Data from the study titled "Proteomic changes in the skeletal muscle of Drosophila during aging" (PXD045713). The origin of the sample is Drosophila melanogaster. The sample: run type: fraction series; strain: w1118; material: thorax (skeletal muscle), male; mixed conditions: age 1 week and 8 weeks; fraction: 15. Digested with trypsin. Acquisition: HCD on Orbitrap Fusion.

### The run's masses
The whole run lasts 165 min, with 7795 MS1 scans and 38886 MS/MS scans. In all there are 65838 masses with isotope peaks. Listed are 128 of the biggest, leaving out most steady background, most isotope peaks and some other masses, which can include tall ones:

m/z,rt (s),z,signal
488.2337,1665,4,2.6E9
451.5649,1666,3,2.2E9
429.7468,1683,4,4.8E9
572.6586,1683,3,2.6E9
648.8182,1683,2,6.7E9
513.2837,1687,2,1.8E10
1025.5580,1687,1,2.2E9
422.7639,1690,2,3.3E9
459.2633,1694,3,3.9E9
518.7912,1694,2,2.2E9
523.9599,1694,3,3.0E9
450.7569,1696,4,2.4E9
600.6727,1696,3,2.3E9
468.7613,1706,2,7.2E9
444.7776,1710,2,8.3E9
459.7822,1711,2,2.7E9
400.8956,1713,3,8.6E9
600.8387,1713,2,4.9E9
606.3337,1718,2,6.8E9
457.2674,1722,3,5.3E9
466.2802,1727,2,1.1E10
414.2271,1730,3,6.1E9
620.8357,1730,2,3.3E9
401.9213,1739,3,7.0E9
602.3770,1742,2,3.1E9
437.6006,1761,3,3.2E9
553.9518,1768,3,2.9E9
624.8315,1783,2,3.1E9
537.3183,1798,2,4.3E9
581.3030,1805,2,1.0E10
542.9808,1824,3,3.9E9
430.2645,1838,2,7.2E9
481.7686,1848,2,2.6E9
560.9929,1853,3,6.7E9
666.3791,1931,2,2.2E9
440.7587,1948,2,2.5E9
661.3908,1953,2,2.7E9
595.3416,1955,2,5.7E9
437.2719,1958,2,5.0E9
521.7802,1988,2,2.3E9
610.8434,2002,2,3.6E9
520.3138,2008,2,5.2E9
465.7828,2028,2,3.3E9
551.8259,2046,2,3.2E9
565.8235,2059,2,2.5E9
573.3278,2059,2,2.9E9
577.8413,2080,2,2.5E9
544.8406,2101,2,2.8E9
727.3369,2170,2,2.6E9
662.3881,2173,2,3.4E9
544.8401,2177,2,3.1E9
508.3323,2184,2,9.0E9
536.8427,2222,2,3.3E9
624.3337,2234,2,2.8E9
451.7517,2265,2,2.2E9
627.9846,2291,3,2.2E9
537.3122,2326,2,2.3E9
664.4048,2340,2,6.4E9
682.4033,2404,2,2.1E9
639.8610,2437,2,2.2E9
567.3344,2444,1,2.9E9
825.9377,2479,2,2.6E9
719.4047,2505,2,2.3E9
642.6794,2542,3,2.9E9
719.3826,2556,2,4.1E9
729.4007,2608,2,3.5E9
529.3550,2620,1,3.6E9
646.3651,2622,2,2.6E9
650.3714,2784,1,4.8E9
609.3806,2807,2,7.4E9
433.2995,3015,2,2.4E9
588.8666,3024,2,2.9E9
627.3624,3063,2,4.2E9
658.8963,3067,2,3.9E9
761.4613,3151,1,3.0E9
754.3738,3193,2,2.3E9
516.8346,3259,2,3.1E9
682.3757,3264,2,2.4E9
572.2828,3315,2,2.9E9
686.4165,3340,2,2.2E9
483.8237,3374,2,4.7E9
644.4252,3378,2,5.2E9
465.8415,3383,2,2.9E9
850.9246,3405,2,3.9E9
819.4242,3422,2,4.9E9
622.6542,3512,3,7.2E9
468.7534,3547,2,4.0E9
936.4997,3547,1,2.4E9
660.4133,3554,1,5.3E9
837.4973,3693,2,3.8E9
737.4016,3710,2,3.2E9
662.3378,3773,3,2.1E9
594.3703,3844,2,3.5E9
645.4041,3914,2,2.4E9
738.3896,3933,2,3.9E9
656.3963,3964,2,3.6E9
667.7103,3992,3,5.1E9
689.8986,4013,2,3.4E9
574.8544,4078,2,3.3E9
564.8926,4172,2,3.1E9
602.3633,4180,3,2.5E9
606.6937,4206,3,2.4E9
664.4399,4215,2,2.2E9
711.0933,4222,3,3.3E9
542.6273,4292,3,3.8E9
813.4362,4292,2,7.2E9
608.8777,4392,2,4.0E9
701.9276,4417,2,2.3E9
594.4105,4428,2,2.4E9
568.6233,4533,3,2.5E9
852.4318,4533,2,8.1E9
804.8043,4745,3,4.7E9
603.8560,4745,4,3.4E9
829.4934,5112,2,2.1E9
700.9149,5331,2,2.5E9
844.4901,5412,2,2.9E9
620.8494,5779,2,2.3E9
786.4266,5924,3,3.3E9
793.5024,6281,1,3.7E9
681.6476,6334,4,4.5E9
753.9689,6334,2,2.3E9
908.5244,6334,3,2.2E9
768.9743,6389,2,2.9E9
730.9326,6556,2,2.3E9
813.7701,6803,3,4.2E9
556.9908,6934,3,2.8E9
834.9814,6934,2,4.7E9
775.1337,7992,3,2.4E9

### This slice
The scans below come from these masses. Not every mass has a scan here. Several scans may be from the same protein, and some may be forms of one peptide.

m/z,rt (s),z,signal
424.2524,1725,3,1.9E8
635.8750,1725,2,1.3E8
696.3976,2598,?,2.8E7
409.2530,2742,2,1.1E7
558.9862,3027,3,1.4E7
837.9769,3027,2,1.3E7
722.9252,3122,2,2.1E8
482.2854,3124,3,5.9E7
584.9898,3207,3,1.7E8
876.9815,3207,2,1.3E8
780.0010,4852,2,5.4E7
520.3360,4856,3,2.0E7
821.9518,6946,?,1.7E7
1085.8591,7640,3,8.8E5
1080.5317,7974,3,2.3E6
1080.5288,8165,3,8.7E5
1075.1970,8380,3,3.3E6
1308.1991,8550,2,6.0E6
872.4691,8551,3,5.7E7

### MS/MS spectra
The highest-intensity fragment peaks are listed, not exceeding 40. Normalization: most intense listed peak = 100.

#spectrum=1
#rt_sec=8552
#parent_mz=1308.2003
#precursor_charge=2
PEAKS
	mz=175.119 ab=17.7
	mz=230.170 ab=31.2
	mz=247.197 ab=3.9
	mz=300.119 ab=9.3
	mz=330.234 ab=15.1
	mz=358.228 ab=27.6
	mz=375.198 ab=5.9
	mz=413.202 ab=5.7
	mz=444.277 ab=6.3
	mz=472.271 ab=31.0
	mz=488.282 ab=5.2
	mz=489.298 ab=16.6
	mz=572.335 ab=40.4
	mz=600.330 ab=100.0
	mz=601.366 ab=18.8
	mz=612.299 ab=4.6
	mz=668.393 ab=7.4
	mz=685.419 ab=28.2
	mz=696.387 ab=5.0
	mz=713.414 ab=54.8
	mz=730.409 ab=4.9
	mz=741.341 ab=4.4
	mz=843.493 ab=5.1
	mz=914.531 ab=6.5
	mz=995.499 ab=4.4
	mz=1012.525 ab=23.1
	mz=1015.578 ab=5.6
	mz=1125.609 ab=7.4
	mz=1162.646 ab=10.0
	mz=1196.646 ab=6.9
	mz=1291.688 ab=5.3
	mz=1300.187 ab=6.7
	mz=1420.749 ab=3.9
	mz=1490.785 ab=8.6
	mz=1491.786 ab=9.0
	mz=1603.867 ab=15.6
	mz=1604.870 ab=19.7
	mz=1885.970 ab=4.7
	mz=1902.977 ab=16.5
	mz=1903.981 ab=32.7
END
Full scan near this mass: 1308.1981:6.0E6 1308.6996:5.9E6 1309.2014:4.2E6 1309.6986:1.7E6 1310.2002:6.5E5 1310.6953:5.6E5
Hits:
1. [+229.1629]-QNQLPSDIAQEFTALELLAER, very strong
Fragment annotation:
| m/z | ion |
|---|---|
| 175.119 | y1 |
| 230.170 | intact tag |
| 300.119 | int. PSD |
| 330.234 | a1 |
| 358.228 | b1 |
| 375.198 | y3 |
| 413.202 | int. LPSD |
| 444.277 | a2 |
| 472.271 | b2 |
| 488.282 | y4 |
| 572.335 | a3 |
| 600.330 | b3 |
| 601.366 | y5 |
| 612.299 | int. PSDIAQ |
| 685.419 | a4 |
| 696.387 | b4-NH3 |
| 713.414 | b4 |
| 730.409 | y6 |
| 843.493 | y7 |
| 914.531 | y8 |
| 995.499 | b7-NH3 |
| 1012.525 | b7 |
| 1015.578 | y9 |
| 1125.609 | b8 |
| 1162.646 | y10 |
| 1196.646 | b9 |
| 1291.688 | y11 |
| 1490.785 | y13 |
| 1491.786 | y13 iso1 |
| 1603.867 | y14 |
| 1604.870 | y14 iso1 |
| 1885.970 | b15 |
| 1902.977 | y17 |
| 1903.981 | y17 iso1 |

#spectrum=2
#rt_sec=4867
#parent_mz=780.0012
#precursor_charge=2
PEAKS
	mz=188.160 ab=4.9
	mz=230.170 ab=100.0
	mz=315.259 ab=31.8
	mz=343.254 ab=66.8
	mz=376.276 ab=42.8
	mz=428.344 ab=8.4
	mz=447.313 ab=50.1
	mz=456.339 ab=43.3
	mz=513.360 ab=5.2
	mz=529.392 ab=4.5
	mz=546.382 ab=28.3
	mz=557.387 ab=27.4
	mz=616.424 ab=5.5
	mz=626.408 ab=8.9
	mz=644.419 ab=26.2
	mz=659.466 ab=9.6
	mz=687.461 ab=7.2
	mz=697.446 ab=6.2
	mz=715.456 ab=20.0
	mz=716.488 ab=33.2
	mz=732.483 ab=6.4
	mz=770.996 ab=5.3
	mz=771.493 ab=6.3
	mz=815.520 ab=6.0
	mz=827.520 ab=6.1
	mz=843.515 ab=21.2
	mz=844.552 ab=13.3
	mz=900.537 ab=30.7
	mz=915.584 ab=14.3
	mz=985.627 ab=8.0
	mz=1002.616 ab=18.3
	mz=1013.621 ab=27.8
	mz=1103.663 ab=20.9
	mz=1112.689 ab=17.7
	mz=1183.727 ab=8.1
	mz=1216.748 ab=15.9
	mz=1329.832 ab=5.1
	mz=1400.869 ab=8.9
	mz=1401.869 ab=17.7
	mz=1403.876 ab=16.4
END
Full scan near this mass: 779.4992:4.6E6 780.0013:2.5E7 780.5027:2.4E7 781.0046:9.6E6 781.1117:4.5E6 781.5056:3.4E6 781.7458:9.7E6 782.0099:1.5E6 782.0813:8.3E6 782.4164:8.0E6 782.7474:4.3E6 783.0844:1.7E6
Hits:
1. [+229.1629]-LLTSAQGLVAK[+229.1629], very strong
Fragment annotation:
| m/z | ion |
|---|---|
| 230.170 | intact tag |
| 315.259 | a1 |
| 343.254 | b1 |
| 376.276 | y1 |
| 428.344 | a2 |
| 447.313 | y2 |
| 456.339 | b2 |
| 529.392 | a3 |
| 546.382 | y3 |
| 557.387 | b3 |
| 616.424 | a4 |
| 626.408 | b4-H2O |
| 644.419 | b4 |
| 659.466 | y4 |
| 687.461 | a5 |
| 697.446 | b5-H2O |
| 715.456 | b5 |
| 716.488 | y5 |
| 770.996 | p-H2O++ |
| 771.493 | p-NH3++ |
| 815.520 | a6 |
| 827.520 | y6-NH3 |
| 843.515 | b6 |
| 844.552 | y6 |
| 900.537 | b7 |
| 915.584 | y7 |
| 985.627 | a8 |
| 1002.616 | y8 |
| 1013.621 | b8 |
| 1103.663 | y9 |
| 1112.689 | b9 |
| 1183.727 | b10 |
| 1216.748 | y10 |

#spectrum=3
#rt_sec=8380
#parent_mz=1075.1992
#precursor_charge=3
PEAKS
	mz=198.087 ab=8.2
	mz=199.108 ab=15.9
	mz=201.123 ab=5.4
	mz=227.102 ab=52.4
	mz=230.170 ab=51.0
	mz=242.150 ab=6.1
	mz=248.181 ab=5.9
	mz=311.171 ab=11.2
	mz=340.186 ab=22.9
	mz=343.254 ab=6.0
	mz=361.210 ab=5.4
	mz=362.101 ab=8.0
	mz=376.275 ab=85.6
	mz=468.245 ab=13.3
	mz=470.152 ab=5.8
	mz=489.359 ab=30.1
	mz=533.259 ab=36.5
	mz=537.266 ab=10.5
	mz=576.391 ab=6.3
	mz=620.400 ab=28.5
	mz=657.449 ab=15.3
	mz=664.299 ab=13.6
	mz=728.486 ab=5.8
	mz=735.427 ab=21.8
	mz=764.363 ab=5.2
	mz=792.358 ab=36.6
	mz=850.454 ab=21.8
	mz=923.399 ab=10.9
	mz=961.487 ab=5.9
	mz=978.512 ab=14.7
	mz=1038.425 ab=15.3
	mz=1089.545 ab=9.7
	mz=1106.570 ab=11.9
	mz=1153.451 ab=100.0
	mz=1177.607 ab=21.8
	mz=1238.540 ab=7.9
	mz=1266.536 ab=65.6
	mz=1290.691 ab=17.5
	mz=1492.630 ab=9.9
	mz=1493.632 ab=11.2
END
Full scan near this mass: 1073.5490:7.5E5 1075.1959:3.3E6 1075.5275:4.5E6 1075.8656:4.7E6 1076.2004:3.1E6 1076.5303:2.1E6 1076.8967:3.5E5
Hits:
1. [+229.1629]-MGDMQMDDLPELQSILAQQDDMIK[+229.1629], very strong
Fragment annotation:
| m/z | ion |
|---|---|
| 199.108 | int. PE-CO |
| 201.123 | int. SI |
| 227.102 | int. PE |
| 230.170 | intact tag |
| 242.150 | int. LQ |
| 340.186 | int. LPE |
| 361.210 | b1 |
| 362.101 | int. MDD |
| 376.275 | y1 |
| 468.245 | int. PELQ |
| 489.359 | y2 |
| 533.259 | b3 |
| 620.400 | y3 |
| 664.299 | b4 |
| 735.427 | y4 |
| 764.363 | a5 |
| 792.358 | b5 |
| 850.454 | y5 |
| 923.399 | b6 |
| 961.487 | y6-NH3 |
| 978.512 | y6 |
| 1038.425 | b7 |
| 1089.545 | y7-NH3 |
| 1106.570 | y7 |
| 1153.451 | b8 |
| 1177.607 | y8 |
| 1238.540 | a9 |
| 1266.536 | b9 |
| 1290.691 | y9 |
| 1492.630 | b11 |
| 1493.632 | b11 iso1 |

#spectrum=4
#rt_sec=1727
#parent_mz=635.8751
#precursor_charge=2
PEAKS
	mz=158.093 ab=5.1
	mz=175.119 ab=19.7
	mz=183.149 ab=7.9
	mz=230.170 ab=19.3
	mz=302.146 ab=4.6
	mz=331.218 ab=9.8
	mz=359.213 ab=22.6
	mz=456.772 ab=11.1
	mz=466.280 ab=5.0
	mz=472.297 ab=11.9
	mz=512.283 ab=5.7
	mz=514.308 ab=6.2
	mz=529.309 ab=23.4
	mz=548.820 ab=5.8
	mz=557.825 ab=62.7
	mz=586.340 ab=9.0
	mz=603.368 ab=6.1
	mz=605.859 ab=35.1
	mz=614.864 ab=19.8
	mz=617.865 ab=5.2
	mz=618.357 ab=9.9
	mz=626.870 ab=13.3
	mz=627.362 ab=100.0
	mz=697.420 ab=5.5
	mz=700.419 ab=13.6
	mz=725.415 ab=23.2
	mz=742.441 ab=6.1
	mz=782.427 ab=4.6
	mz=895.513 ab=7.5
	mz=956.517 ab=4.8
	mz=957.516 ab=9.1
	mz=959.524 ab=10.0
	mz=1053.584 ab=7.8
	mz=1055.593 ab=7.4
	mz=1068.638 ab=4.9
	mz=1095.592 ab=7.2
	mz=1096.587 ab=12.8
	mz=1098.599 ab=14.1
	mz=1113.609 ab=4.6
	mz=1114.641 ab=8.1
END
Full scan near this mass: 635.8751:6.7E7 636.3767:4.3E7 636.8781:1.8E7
Hits:
1. [+229.1629]-ELNRPIGSR, very strong
Fragment annotation:
| m/z | ion |
|---|---|
| 158.093 | y1-NH3 |
| 175.119 | y1 |
| 230.170 | intact tag |
| 302.146 | y3-NH3 |
| 331.218 | a1 |
| 359.213 | b1 |
| 456.772 | y8++ |
| 472.297 | b2 |
| 512.283 | y5-NH3 |
| 529.309 | y5 |
| 548.820 | b8++ |
| 586.340 | b3 |
| 626.870 | p-H2O++ |
| 627.362 | p-NH3++ |
| 725.415 | b4-NH3 |
| 742.441 | b4 |
| 782.427 | y7-NH3 |
| 895.513 | y8-NH3 |

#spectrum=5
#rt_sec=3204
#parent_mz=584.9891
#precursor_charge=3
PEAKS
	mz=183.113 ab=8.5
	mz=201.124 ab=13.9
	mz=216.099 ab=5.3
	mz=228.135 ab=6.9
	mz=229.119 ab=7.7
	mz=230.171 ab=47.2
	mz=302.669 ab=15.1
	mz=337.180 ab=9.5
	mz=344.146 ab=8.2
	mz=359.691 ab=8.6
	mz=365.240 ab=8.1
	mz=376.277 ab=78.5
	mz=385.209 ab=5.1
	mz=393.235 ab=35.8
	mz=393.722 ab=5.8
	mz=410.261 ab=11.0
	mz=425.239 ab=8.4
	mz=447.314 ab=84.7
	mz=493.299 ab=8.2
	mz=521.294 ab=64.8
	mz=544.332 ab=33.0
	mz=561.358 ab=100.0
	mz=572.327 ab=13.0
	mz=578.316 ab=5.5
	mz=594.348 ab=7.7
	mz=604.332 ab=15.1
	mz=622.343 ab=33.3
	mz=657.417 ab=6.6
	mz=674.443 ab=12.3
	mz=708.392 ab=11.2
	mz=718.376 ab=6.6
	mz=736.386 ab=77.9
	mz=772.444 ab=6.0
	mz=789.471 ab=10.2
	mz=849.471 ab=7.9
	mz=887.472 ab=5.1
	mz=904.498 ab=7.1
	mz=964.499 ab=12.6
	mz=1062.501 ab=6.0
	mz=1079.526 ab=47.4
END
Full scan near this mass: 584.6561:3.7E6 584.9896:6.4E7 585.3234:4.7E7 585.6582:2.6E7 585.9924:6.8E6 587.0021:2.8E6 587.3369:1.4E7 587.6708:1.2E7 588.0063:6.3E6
Hits:
1. [+229.1629]-YQTNLDDLNAK[+229.1629], very strong
Fragment annotation:
| m/z | ion |
|---|---|
| 201.124 | int. LD-CO |
| 216.099 | int. TN |
| 228.135 | int. NL |
| 229.119 | int. LD |
| 230.171 | intact tag |
| 344.146 | int. LDD |
| 365.240 | a1 |
| 376.277 | y1 |
| 393.235 | b1 |
| 447.314 | y2 |
| 493.299 | a2 |
| 521.294 | b2 |
| 544.332 | y3-NH3 |
| 561.358 | y3 |
| 594.348 | a3 |
| 604.332 | b3-H2O |
| 622.343 | b3 |
| 657.417 | y4-NH3 |
| 674.443 | y4 |
| 708.392 | a4 |
| 718.376 | b4-H2O |
| 736.386 | b4 |
| 772.444 | y5-NH3 |
| 789.471 | y5 |
| 849.471 | b5 |
| 887.472 | y6-NH3 |
| 904.498 | y6 |
| 964.499 | b6 |
| 1062.501 | b7-NH3 |
| 1079.526 | b7 |

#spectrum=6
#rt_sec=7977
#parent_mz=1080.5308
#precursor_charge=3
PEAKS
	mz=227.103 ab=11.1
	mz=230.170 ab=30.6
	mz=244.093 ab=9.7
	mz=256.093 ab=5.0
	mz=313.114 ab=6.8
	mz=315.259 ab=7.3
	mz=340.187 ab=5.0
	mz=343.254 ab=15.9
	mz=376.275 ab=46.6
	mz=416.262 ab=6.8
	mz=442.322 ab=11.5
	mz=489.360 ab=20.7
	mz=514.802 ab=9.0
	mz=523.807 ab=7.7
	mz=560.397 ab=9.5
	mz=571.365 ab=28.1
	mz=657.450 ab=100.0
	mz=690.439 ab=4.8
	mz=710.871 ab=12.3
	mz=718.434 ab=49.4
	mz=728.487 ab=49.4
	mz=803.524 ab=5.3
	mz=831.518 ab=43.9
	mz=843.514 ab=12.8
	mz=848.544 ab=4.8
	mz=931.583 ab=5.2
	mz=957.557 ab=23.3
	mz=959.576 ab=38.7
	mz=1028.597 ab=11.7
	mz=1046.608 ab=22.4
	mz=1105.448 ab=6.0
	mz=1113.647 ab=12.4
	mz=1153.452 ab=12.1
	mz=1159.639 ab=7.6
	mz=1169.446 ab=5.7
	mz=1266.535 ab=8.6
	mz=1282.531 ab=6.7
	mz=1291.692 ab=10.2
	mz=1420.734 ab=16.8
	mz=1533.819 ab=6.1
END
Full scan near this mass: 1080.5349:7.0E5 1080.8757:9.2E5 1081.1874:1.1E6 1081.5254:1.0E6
Hits:
1. [+229.1629]-MGDMQMDDLPELQSILAQQDDM[+15.9949]IK[+229.1629], very weak
2. [+229.1629]-MGDMQM[+15.9949]DDLPELQSILAQQDDMIK[+229.1629], very weak
3. [+229.1629]-MGDM[+15.9949]QMDDLPELQSILAQQDDMIK[+229.1629], very weak
4. [+229.1629]-M[+15.9949]GDMQMDDLPELQSILAQQDDMIK[+229.1629], very weak
Fragment annotation for the leading candidate:
| m/z | ion |
|---|---|
| 230.170 | intact tag |
| 376.275 | y1 |
| 489.360 | y2 |
| 1153.452 | b8 |
| 1266.535 | b9 |

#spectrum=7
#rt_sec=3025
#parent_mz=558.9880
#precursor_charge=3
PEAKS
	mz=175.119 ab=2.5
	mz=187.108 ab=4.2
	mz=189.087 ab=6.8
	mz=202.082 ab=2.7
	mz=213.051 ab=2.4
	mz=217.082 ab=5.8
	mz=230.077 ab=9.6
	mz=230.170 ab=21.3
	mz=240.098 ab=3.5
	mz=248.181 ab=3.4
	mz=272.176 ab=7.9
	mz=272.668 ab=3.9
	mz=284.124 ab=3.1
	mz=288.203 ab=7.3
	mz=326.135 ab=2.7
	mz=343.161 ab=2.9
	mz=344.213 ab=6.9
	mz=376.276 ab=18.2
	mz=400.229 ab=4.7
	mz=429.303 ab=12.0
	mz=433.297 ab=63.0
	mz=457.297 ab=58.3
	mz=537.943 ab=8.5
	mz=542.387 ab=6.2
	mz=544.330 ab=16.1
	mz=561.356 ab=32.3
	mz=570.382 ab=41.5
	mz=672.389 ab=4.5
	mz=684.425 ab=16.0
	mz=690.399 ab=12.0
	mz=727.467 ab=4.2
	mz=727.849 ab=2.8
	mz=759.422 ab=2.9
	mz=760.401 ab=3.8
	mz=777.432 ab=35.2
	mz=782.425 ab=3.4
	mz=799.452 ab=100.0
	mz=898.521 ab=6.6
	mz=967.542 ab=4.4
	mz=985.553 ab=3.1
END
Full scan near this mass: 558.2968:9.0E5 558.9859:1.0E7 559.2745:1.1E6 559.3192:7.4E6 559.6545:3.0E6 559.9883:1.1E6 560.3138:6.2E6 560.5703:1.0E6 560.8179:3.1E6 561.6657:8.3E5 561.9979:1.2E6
Hits:
1. [+229.1629]-GGLINDVSEQGK[+229.1629], very strong
Fragment annotation:
| m/z | ion |
|---|---|
| 187.108 | int. VS |
| 189.087 | int. SE-CO |
| 202.082 | int. ND-CO |
| 217.082 | int. SE |
| 230.077 | int. ND |
| 230.170 | intact tag |
| 272.668 | y3-NH3++ |
| 343.161 | int. IND |
| 344.213 | b2 |
| 376.276 | y1 |
| 429.303 | a3 |
| 433.297 | y2 |
| 457.297 | b3 |
| 542.387 | a4 |
| 544.330 | y3-NH3 |
| 561.356 | y3 |
| 570.382 | b4 |
| 672.389 | y4-H2O |
| 684.425 | b5 |
| 690.399 | y4 |
| 759.422 | y5-H2O |
| 760.401 | y5-NH3 |
| 777.432 | y5 |
| 782.425 | b6-NH3 |
| 799.452 | b6 |
| 898.521 | b7 |
| 967.542 | b8-H2O |
| 985.553 | b8 |

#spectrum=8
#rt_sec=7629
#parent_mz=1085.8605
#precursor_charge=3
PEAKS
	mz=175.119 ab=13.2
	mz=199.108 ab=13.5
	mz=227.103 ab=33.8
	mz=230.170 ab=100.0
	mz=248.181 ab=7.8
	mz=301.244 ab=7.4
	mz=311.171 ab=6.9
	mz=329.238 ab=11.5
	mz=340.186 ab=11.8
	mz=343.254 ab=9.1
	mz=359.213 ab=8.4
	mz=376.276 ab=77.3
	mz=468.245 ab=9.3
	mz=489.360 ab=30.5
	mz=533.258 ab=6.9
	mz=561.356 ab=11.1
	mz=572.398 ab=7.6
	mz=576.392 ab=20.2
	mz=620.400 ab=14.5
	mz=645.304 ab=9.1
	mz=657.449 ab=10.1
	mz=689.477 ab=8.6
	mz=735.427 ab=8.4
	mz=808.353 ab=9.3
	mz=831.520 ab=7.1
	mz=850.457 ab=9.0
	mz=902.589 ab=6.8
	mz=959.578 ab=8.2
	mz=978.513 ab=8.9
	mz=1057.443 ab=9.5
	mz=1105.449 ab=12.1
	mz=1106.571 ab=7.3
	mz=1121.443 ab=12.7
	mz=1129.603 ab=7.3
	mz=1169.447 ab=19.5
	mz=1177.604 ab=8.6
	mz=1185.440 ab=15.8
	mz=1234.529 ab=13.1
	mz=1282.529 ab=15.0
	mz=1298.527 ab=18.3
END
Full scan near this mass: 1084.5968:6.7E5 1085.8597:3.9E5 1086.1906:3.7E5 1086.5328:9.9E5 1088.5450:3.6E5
Compared with scan 3, the neutral mass is about 31.98 Da heavier. Shared peaks include that scan's y1, y2, y3, y4, y5, y6, y7 and y8. Moved by the same mass: that scan's b8 to 1185.440, b9 to 1298.527.
Hits:
1. [+229.1629]-MGDM[+15.9949]QM[+15.9949]DDLPELQSILAQQDDMIK[+229.1629], strong
Fragment annotation:
| m/z | ion |
|---|---|
| 230.170 | intact tag |
| 340.186 | int. LPE |
| 359.213 | y4-H2O++ |
| 376.276 | y1 |
| 468.245 | int. PELQ |
| 489.360 | y2 |
| 533.258 | b3 |
| 620.400 | y3 |
| 735.427 | y4 |
| 808.353 | b5 |
| 850.457 | y5 |
| 978.513 | y6 |
| 1106.571 | y7 |
| 1121.443 | b8-CH4SO |
| 1177.604 | y8 |
| 1185.440 | b8 |
| 1234.529 | b9-CH4SO |
| 1298.527 | b9 |

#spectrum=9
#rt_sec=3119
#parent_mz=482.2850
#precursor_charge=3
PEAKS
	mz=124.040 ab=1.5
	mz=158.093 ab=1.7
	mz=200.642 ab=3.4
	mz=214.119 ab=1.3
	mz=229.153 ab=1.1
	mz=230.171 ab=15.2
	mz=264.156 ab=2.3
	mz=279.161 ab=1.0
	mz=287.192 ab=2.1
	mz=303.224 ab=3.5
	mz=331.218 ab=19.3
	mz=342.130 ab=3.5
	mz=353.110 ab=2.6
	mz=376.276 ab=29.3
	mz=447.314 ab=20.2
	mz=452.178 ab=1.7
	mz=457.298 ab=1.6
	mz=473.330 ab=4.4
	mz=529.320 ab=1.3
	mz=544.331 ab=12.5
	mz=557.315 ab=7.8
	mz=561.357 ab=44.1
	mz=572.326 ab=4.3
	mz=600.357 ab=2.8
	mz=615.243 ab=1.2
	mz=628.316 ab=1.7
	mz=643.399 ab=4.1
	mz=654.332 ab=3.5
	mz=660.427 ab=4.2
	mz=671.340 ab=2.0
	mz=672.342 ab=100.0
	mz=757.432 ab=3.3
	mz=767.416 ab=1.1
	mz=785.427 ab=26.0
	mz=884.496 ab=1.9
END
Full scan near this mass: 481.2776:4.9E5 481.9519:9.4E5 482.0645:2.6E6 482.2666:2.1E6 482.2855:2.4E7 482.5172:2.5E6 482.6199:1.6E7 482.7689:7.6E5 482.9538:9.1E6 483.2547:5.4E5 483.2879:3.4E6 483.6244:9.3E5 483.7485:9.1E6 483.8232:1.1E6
Hits:
1. [+229.1629]-TPEDLVNAK[+229.1629], very strong
Fragment annotation:
| m/z | ion |
|---|---|
| 214.119 | int. VN |
| 230.171 | intact tag |
| 303.224 | a1 |
| 331.218 | b1 |
| 342.130 | int. PED |
| 376.276 | y1 |
| 447.314 | y2 |
| 529.320 | a3 |
| 544.331 | y3-NH3 |
| 557.315 | b3 |
| 561.357 | y3 |
| 643.399 | y4-NH3 |
| 654.332 | b4-H2O |
| 660.427 | y4 |
| 672.342 | b4 |
| 757.432 | a5 |
| 767.416 | b5-H2O |
| 785.427 | b5 |
| 884.496 | b6 |

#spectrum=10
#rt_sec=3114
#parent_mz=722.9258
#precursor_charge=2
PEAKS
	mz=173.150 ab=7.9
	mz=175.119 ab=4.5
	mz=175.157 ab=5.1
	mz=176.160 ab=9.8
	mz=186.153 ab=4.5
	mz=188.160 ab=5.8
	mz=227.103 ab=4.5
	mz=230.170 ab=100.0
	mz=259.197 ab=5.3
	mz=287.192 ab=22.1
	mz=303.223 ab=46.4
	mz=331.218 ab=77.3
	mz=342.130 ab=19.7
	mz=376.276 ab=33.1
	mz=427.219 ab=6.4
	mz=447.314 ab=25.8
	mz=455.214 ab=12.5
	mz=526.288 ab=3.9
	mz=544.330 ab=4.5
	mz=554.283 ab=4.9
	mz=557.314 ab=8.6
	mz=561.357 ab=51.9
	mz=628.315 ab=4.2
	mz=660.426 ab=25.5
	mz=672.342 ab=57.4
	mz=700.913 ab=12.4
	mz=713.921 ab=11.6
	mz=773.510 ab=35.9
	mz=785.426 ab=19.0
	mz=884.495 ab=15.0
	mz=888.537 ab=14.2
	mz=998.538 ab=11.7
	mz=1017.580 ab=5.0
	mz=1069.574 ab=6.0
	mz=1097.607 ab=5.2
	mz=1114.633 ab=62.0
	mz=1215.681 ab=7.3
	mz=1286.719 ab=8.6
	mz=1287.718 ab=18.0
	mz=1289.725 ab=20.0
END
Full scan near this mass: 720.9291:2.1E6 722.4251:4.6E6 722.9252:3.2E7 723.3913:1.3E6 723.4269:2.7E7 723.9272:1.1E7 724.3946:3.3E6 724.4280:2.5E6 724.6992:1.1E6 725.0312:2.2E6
The same neutral mass as scan 9, in a different charge state and at about the same time. Recurring here: scan 9's b3, b4, b5, b6, y1, y2, y3 and y4.
Hits:
1. [+229.1629]-TPEDLVNAK[+229.1629], very strong
Fragment annotation:
| m/z | ion |
|---|---|
| 227.103 | int. PE |
| 230.170 | intact tag |
| 303.223 | a1 |
| 331.218 | b1 |
| 342.130 | int. PED |
| 376.276 | y1 |
| 447.314 | y2 |
| 455.214 | int. PEDL |
| 544.330 | y3-NH3 |
| 554.283 | int. PEDLV |
| 557.314 | b3 |
| 561.357 | y3 |
| 660.426 | y4 |
| 672.342 | b4 |
| 713.921 | p-H2O++ |
| 773.510 | y5 |
| 785.426 | b5 |
| 884.495 | b6 |
| 888.537 | y6 |
| 998.538 | b7 |
| 1017.580 | y7 |
| 1069.574 | b8 |
| 1097.607 | y8-NH3 |
| 1114.633 | y8 |

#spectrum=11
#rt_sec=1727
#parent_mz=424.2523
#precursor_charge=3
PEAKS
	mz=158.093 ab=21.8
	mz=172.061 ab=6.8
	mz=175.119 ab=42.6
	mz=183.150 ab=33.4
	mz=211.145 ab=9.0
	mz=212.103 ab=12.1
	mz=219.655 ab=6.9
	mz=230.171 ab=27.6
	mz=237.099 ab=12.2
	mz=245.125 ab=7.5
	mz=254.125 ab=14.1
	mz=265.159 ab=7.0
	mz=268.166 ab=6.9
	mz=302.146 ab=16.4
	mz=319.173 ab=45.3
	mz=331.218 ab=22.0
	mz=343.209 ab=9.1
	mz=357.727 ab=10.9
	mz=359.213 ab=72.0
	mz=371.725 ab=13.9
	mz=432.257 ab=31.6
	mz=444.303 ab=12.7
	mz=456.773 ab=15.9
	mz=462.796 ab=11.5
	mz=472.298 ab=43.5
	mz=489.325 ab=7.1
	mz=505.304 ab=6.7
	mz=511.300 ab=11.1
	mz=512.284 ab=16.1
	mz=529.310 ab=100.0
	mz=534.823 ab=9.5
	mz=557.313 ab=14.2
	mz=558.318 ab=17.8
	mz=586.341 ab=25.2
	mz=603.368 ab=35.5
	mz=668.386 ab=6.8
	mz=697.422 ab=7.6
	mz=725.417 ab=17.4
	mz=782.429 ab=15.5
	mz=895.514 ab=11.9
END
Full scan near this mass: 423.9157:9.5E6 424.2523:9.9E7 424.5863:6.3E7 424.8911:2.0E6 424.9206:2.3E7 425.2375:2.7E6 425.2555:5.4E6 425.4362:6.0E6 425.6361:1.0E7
The same neutral mass as scan 4, in a different charge state and at about the same time. Recurring here: that scan's b1, b2, b3, y1, y5 and y8++.
Hits:
1. [+229.1629]-ELNRPIGSR, very strong
Fragment annotation:
| m/z | ion |
|---|---|
| 158.093 | y1-NH3 |
| 175.119 | y1 |
| 183.150 | int. PI-CO |
| 211.145 | int. PI |
| 230.171 | intact tag |
| 245.125 | y2-NH3 |
| 265.159 | y5++ |
| 268.166 | int. PIG |
| 302.146 | y3-NH3 |
| 319.173 | y3 |
| 331.218 | a1 |
| 343.209 | y6++ |
| 359.213 | b1 |
| 371.725 | b4++ |
| 432.257 | y4 |
| 444.303 | a2 |
| 456.773 | y8++ |
| 472.298 | b2 |
| 505.304 | b7++ |
| 511.300 | y5-H2O |
| 512.284 | y5-NH3 |
| 529.310 | y5 |
| 586.341 | b3 |
| 668.386 | y6-NH3 |
| 725.417 | b4-NH3 |
| 782.429 | y7-NH3 |
| 895.514 | y8-NH3 |

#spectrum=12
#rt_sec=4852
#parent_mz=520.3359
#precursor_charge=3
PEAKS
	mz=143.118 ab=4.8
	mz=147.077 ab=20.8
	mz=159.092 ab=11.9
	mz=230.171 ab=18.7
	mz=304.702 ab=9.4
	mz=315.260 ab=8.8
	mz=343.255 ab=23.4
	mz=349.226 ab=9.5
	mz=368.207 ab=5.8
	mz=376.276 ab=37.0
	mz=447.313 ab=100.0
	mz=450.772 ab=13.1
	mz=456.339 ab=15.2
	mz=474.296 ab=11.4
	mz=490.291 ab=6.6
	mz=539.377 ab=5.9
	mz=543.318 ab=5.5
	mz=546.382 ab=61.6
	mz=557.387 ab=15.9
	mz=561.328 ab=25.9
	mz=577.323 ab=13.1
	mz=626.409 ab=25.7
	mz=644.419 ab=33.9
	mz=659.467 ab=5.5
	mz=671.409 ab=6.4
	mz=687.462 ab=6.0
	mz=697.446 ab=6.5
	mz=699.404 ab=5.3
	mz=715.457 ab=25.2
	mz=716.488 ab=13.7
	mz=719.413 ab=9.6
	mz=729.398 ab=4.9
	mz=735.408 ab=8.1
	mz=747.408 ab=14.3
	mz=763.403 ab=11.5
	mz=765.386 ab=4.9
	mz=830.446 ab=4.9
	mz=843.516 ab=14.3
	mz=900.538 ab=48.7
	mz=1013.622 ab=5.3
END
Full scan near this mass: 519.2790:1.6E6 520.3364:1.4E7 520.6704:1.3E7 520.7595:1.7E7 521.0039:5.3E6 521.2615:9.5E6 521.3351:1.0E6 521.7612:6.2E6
Same neutral mass as scan 2, in a different charge state and at about the same time. Recurring here: that scan's b6, b7, b8, y1, y2, y3, y4 and y5.
Hits:
1. [+229.1629]-LLTSAQGLVAK[+229.1629], very strong
Fragment annotation:
| m/z | ion |
|---|---|
| 230.171 | intact tag |
| 315.260 | a1 |
| 343.255 | b1 |
| 376.276 | y1 |
| 447.313 | y2 |
| 456.339 | b2 |
| 539.377 | b3-H2O |
| 546.382 | y3 |
| 557.387 | b3 |
| 626.409 | b4-H2O |
| 644.419 | b4 |
| 659.467 | y4 |
| 687.462 | a5 |
| 697.446 | b5-H2O |
| 715.457 | b5 |
| 716.488 | y5 |
| 843.516 | b6 |
| 900.538 | b7 |
| 1013.622 | b8 |

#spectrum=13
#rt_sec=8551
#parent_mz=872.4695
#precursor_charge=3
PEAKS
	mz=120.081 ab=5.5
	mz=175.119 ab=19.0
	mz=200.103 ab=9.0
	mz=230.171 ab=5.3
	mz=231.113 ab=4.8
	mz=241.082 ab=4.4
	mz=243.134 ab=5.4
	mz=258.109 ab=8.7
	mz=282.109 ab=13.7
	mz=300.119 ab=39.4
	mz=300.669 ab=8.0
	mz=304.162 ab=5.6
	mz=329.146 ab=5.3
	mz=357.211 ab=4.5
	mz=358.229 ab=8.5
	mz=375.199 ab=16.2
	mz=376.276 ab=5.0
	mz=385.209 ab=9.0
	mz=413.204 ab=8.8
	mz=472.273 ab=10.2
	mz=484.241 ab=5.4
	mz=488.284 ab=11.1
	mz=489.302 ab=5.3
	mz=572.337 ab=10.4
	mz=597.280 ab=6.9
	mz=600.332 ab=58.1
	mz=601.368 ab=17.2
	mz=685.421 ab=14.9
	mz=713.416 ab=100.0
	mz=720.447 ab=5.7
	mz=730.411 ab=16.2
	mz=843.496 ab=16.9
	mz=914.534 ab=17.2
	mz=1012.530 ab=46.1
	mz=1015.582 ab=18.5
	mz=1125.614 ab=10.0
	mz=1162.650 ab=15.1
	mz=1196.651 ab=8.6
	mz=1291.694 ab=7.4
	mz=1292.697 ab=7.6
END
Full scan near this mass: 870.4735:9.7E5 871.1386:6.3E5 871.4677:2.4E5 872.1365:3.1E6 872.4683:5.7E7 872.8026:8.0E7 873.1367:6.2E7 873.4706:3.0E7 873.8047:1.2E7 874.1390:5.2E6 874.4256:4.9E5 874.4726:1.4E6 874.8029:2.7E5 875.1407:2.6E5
Same neutral mass as scan 1, in a different charge state and at about the same time. Recurring here: scan 1's y4, y5, y6, y7, y8, y9, y10 and y11.
Hits:
1. [+229.1629]-QNQLPSDIAQEFTALELLAER, very strong
Fragment annotation:
| m/z | ion |
|---|---|
| 120.081 | Imm-F |
| 175.119 | y1 |
| 200.103 | int. AQ |
| 230.171 | intact tag |
| 243.134 | int. LE |
| 258.109 | int. QE |
| 282.109 | int. PSD-H2O |
| 300.119 | int. PSD |
| 304.162 | y2 |
| 329.146 | int. AQE |
| 358.229 | b1 |
| 375.199 | y3 |
| 413.204 | int. LPSD |
| 472.273 | b2 |
| 484.241 | int. PSDIA |
| 488.284 | y4 |
| 572.337 | a3 |
| 600.332 | b3 |
| 601.368 | y5 |
| 685.421 | a4 |
| 713.416 | b4 |
| 730.411 | y6 |
| 843.496 | y7 |
| 914.534 | y8 |
| 1012.530 | b7 |
| 1015.582 | y9 |
| 1125.614 | b8 |
| 1162.650 | y10 |
| 1196.651 | b9 |
| 1291.694 | y11 |
| 1292.697 | y11 iso1 |

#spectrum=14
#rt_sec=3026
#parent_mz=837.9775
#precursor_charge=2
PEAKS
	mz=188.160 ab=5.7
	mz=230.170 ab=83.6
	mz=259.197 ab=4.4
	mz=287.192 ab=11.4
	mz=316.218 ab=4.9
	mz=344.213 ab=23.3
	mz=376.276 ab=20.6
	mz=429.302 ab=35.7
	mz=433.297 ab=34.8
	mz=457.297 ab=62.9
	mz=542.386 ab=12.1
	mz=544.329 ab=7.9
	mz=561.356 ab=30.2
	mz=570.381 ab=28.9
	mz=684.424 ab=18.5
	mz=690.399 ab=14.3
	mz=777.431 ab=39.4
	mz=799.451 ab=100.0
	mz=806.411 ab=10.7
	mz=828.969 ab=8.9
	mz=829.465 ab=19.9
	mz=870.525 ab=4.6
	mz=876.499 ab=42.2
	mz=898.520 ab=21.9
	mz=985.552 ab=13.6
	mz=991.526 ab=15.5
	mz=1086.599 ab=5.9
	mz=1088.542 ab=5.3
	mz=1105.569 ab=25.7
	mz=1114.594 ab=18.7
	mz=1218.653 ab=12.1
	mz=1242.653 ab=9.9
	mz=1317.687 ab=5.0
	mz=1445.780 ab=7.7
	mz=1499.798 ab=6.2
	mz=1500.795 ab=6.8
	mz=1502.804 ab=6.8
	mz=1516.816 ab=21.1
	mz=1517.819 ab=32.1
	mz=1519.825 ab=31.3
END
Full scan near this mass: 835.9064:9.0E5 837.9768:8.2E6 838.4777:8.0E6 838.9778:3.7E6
Same neutral mass as scan 7, at another charge and at about the same time. Shared peaks include scan 7's b6, b7, b8, y1, y2, y3, y4 and y5.
Hits:
1. [+229.1629]-GGLINDVSEQGK[+229.1629], very strong
Fragment annotation:
| m/z | ion |
|---|---|
| 230.170 | intact tag |
| 259.197 | a1 |
| 287.192 | b1 |
| 316.218 | a2 |
| 344.213 | b2 |
| 376.276 | y1 |
| 429.302 | a3 |
| 433.297 | y2 |
| 457.297 | b3 |
| 542.386 | a4 |
| 544.329 | y3-NH3 |
| 561.356 | y3 |
| 570.381 | b4 |
| 684.424 | b5 |
| 690.399 | y4 |
| 777.431 | y5 |
| 799.451 | b6 |
| 828.969 | p-H2O++ |
| 829.465 | p-NH3++ |
| 870.525 | a7 |
| 876.499 | y6 |
| 898.520 | b7 |
| 985.552 | b8 |
| 991.526 | y7 |
| 1086.599 | a9 |
| 1088.542 | y8-NH3 |
| 1105.569 | y8 |
| 1114.594 | b9 |
| 1218.653 | y9 |
| 1242.653 | b10 |

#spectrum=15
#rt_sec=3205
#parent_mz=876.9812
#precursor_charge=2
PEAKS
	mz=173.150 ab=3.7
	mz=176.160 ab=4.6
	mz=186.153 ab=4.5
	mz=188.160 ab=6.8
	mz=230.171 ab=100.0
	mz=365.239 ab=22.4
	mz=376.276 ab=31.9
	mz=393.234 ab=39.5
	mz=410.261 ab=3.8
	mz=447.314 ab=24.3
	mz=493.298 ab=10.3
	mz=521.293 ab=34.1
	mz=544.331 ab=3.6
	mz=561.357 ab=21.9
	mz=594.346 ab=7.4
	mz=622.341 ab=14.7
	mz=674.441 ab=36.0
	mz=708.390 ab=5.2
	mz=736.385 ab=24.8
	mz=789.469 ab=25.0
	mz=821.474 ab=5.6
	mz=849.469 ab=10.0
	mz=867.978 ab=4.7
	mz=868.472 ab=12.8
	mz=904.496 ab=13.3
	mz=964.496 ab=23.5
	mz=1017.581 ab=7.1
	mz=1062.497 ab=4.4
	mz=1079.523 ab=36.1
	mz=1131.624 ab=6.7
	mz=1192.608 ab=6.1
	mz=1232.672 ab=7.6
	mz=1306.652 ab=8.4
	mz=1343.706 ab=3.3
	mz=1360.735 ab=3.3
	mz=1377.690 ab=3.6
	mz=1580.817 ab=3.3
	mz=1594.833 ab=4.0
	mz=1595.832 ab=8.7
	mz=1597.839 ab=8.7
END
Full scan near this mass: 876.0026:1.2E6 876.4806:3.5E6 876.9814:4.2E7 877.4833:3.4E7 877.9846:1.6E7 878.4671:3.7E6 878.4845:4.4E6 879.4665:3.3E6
The same neutral mass as scan 5, at another charge and at about the same time. Shared peaks include that scan's b6, b7, y1, y2, y3, y4, y5 and y6.
Hits:
1. [+229.1629]-YQTNLDDLNAK[+229.1629], very strong
Fragment annotation:
| m/z | ion |
|---|---|
| 230.171 | intact tag |
| 365.239 | a1 |
| 376.276 | y1 |
| 393.234 | b1 |
| 447.314 | y2 |
| 493.298 | a2 |
| 521.293 | b2 |
| 544.331 | y3-NH3 |
| 561.357 | y3 |
| 594.346 | a3 |
| 622.341 | b3 |
| 674.441 | y4 |
| 708.390 | a4 |
| 736.385 | b4 |
| 789.469 | y5 |
| 821.474 | a5 |
| 849.469 | b5 |
| 867.978 | p-H2O++ |
| 868.472 | p-NH3++ |
| 904.496 | y6 |
| 964.496 | b6 |
| 1017.581 | y7 |
| 1062.497 | b7-NH3 |
| 1079.523 | b7 |
| 1131.624 | y8 |
| 1192.608 | b8 |
| 1232.672 | y9 |
| 1306.652 | b9 |
| 1343.706 | y10-NH3 |
| 1360.735 | y10 |
| 1377.690 | b10 |

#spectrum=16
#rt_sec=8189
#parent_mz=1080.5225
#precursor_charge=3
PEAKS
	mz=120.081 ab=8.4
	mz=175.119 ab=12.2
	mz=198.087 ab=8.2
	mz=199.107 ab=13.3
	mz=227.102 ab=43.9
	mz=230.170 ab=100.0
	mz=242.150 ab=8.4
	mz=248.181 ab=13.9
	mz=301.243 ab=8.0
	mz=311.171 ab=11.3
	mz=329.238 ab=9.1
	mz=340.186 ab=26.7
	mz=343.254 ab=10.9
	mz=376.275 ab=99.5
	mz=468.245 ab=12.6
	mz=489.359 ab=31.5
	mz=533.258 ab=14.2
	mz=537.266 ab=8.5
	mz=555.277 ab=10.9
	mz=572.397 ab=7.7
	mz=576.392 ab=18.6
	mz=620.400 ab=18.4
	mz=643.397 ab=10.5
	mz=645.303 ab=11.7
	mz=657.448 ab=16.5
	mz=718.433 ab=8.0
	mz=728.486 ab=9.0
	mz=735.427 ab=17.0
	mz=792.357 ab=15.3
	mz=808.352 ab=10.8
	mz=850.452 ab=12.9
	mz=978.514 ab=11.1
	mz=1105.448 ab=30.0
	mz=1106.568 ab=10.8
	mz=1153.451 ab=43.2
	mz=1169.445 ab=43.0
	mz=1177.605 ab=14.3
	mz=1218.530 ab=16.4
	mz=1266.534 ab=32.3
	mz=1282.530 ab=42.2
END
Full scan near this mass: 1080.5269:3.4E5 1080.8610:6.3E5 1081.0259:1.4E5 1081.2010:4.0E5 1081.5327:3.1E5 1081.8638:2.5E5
Relative to scan 8, this peptide measures about 16.01 Da lighter. Shared peaks include scan 8's y1, y2, y3, y4, y5, y6, y7 and y8. Moved by the same mass: scan 8's b5 to 792.357, b8 to 1169.445, b9 to 1282.530.
Hits:
1. [+229.1629]-MGDMQM[+15.9949]DDLPELQSILAQQDDMIK[+229.1629], moderate
2. [+229.1629]-MGDM[+15.9949]QMDDLPELQSILAQQDDMIK[+229.1629], very weak
Fragment annotation for the leading candidate:
| m/z | ion |
|---|---|
| 230.170 | intact tag |
| 340.186 | int. LPE |
| 376.275 | y1 |
| 468.245 | int. PELQ |
| 489.359 | y2 |
| 533.258 | b3 |
| 555.277 | int. PELQS |
| 620.400 | y3 |
| 735.427 | y4 |
| 792.357 | b5 |
| 850.452 | y5 |
| 978.514 | y6 |
| 1105.448 | b8-CH4SO |
| 1106.568 | y7 |
| 1169.445 | b8 |
| 1177.605 | y8 |
| 1218.530 | b9-CH4SO |
| 1282.530 | b9 |

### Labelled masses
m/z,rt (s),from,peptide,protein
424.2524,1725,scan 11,[+229.1629]-ELNRPIGSR,Msp300
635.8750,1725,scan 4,[+229.1629]-ELNRPIGSR,Msp300
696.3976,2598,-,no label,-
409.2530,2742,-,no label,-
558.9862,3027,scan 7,[+229.1629]-GGLINDVSEQGK[+229.1629],Msp300
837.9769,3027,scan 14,[+229.1629]-GGLINDVSEQGK[+229.1629],Msp300
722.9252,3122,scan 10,[+229.1629]-TPEDLVNAK[+229.1629],Msp300
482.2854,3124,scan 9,[+229.1629]-TPEDLVNAK[+229.1629],Msp300
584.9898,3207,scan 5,[+229.1629]-YQTNLDDLNAK[+229.1629],Msp300
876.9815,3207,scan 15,[+229.1629]-YQTNLDDLNAK[+229.1629],Msp300
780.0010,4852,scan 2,[+229.1629]-LLTSAQGLVAK[+229.1629],Msp300
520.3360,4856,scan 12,[+229.1629]-LLTSAQGLVAK[+229.1629],Msp300
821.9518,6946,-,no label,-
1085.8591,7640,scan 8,[+229.1629]-MGDM[+15.9949]QM[+15.9949]DDLPELQSILAQQDDMIK[+229.1629],Msp300
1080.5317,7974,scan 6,[+229.1629]-MGDMQMDDLPELQSILAQQDDM[+15.9949]IK[+229.1629] (only a guess),"Msp300, if the peptide is right"
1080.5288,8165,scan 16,[+229.1629]-MGDMQM[+15.9949]DDLPELQSILAQQDDMIK[+229.1629] (site uncertain),Msp300
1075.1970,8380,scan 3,[+229.1629]-MGDMQMDDLPELQSILAQQDDMIK[+229.1629],Msp300
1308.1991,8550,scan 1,[+229.1629]-QNQLPSDIAQEFTALELLAER,Msp300
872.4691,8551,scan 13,[+229.1629]-QNQLPSDIAQEFTALELLAER,Msp300

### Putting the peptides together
- Scans 1, 2, 3, 4, 5, 7, 8, 9, 10, 11, 12, 13, 14, 15 and 16: 7 peptides of Muscle-specific protein 300 kDa (Msp300, M9MRD1). These scans cover residues 6142-6150, 6196-6206, 6474-6484, 7196-7207, 7276-7284, 7309-7332 and 7951-7971 of its 12345 residues. Scan 6 may belong here too.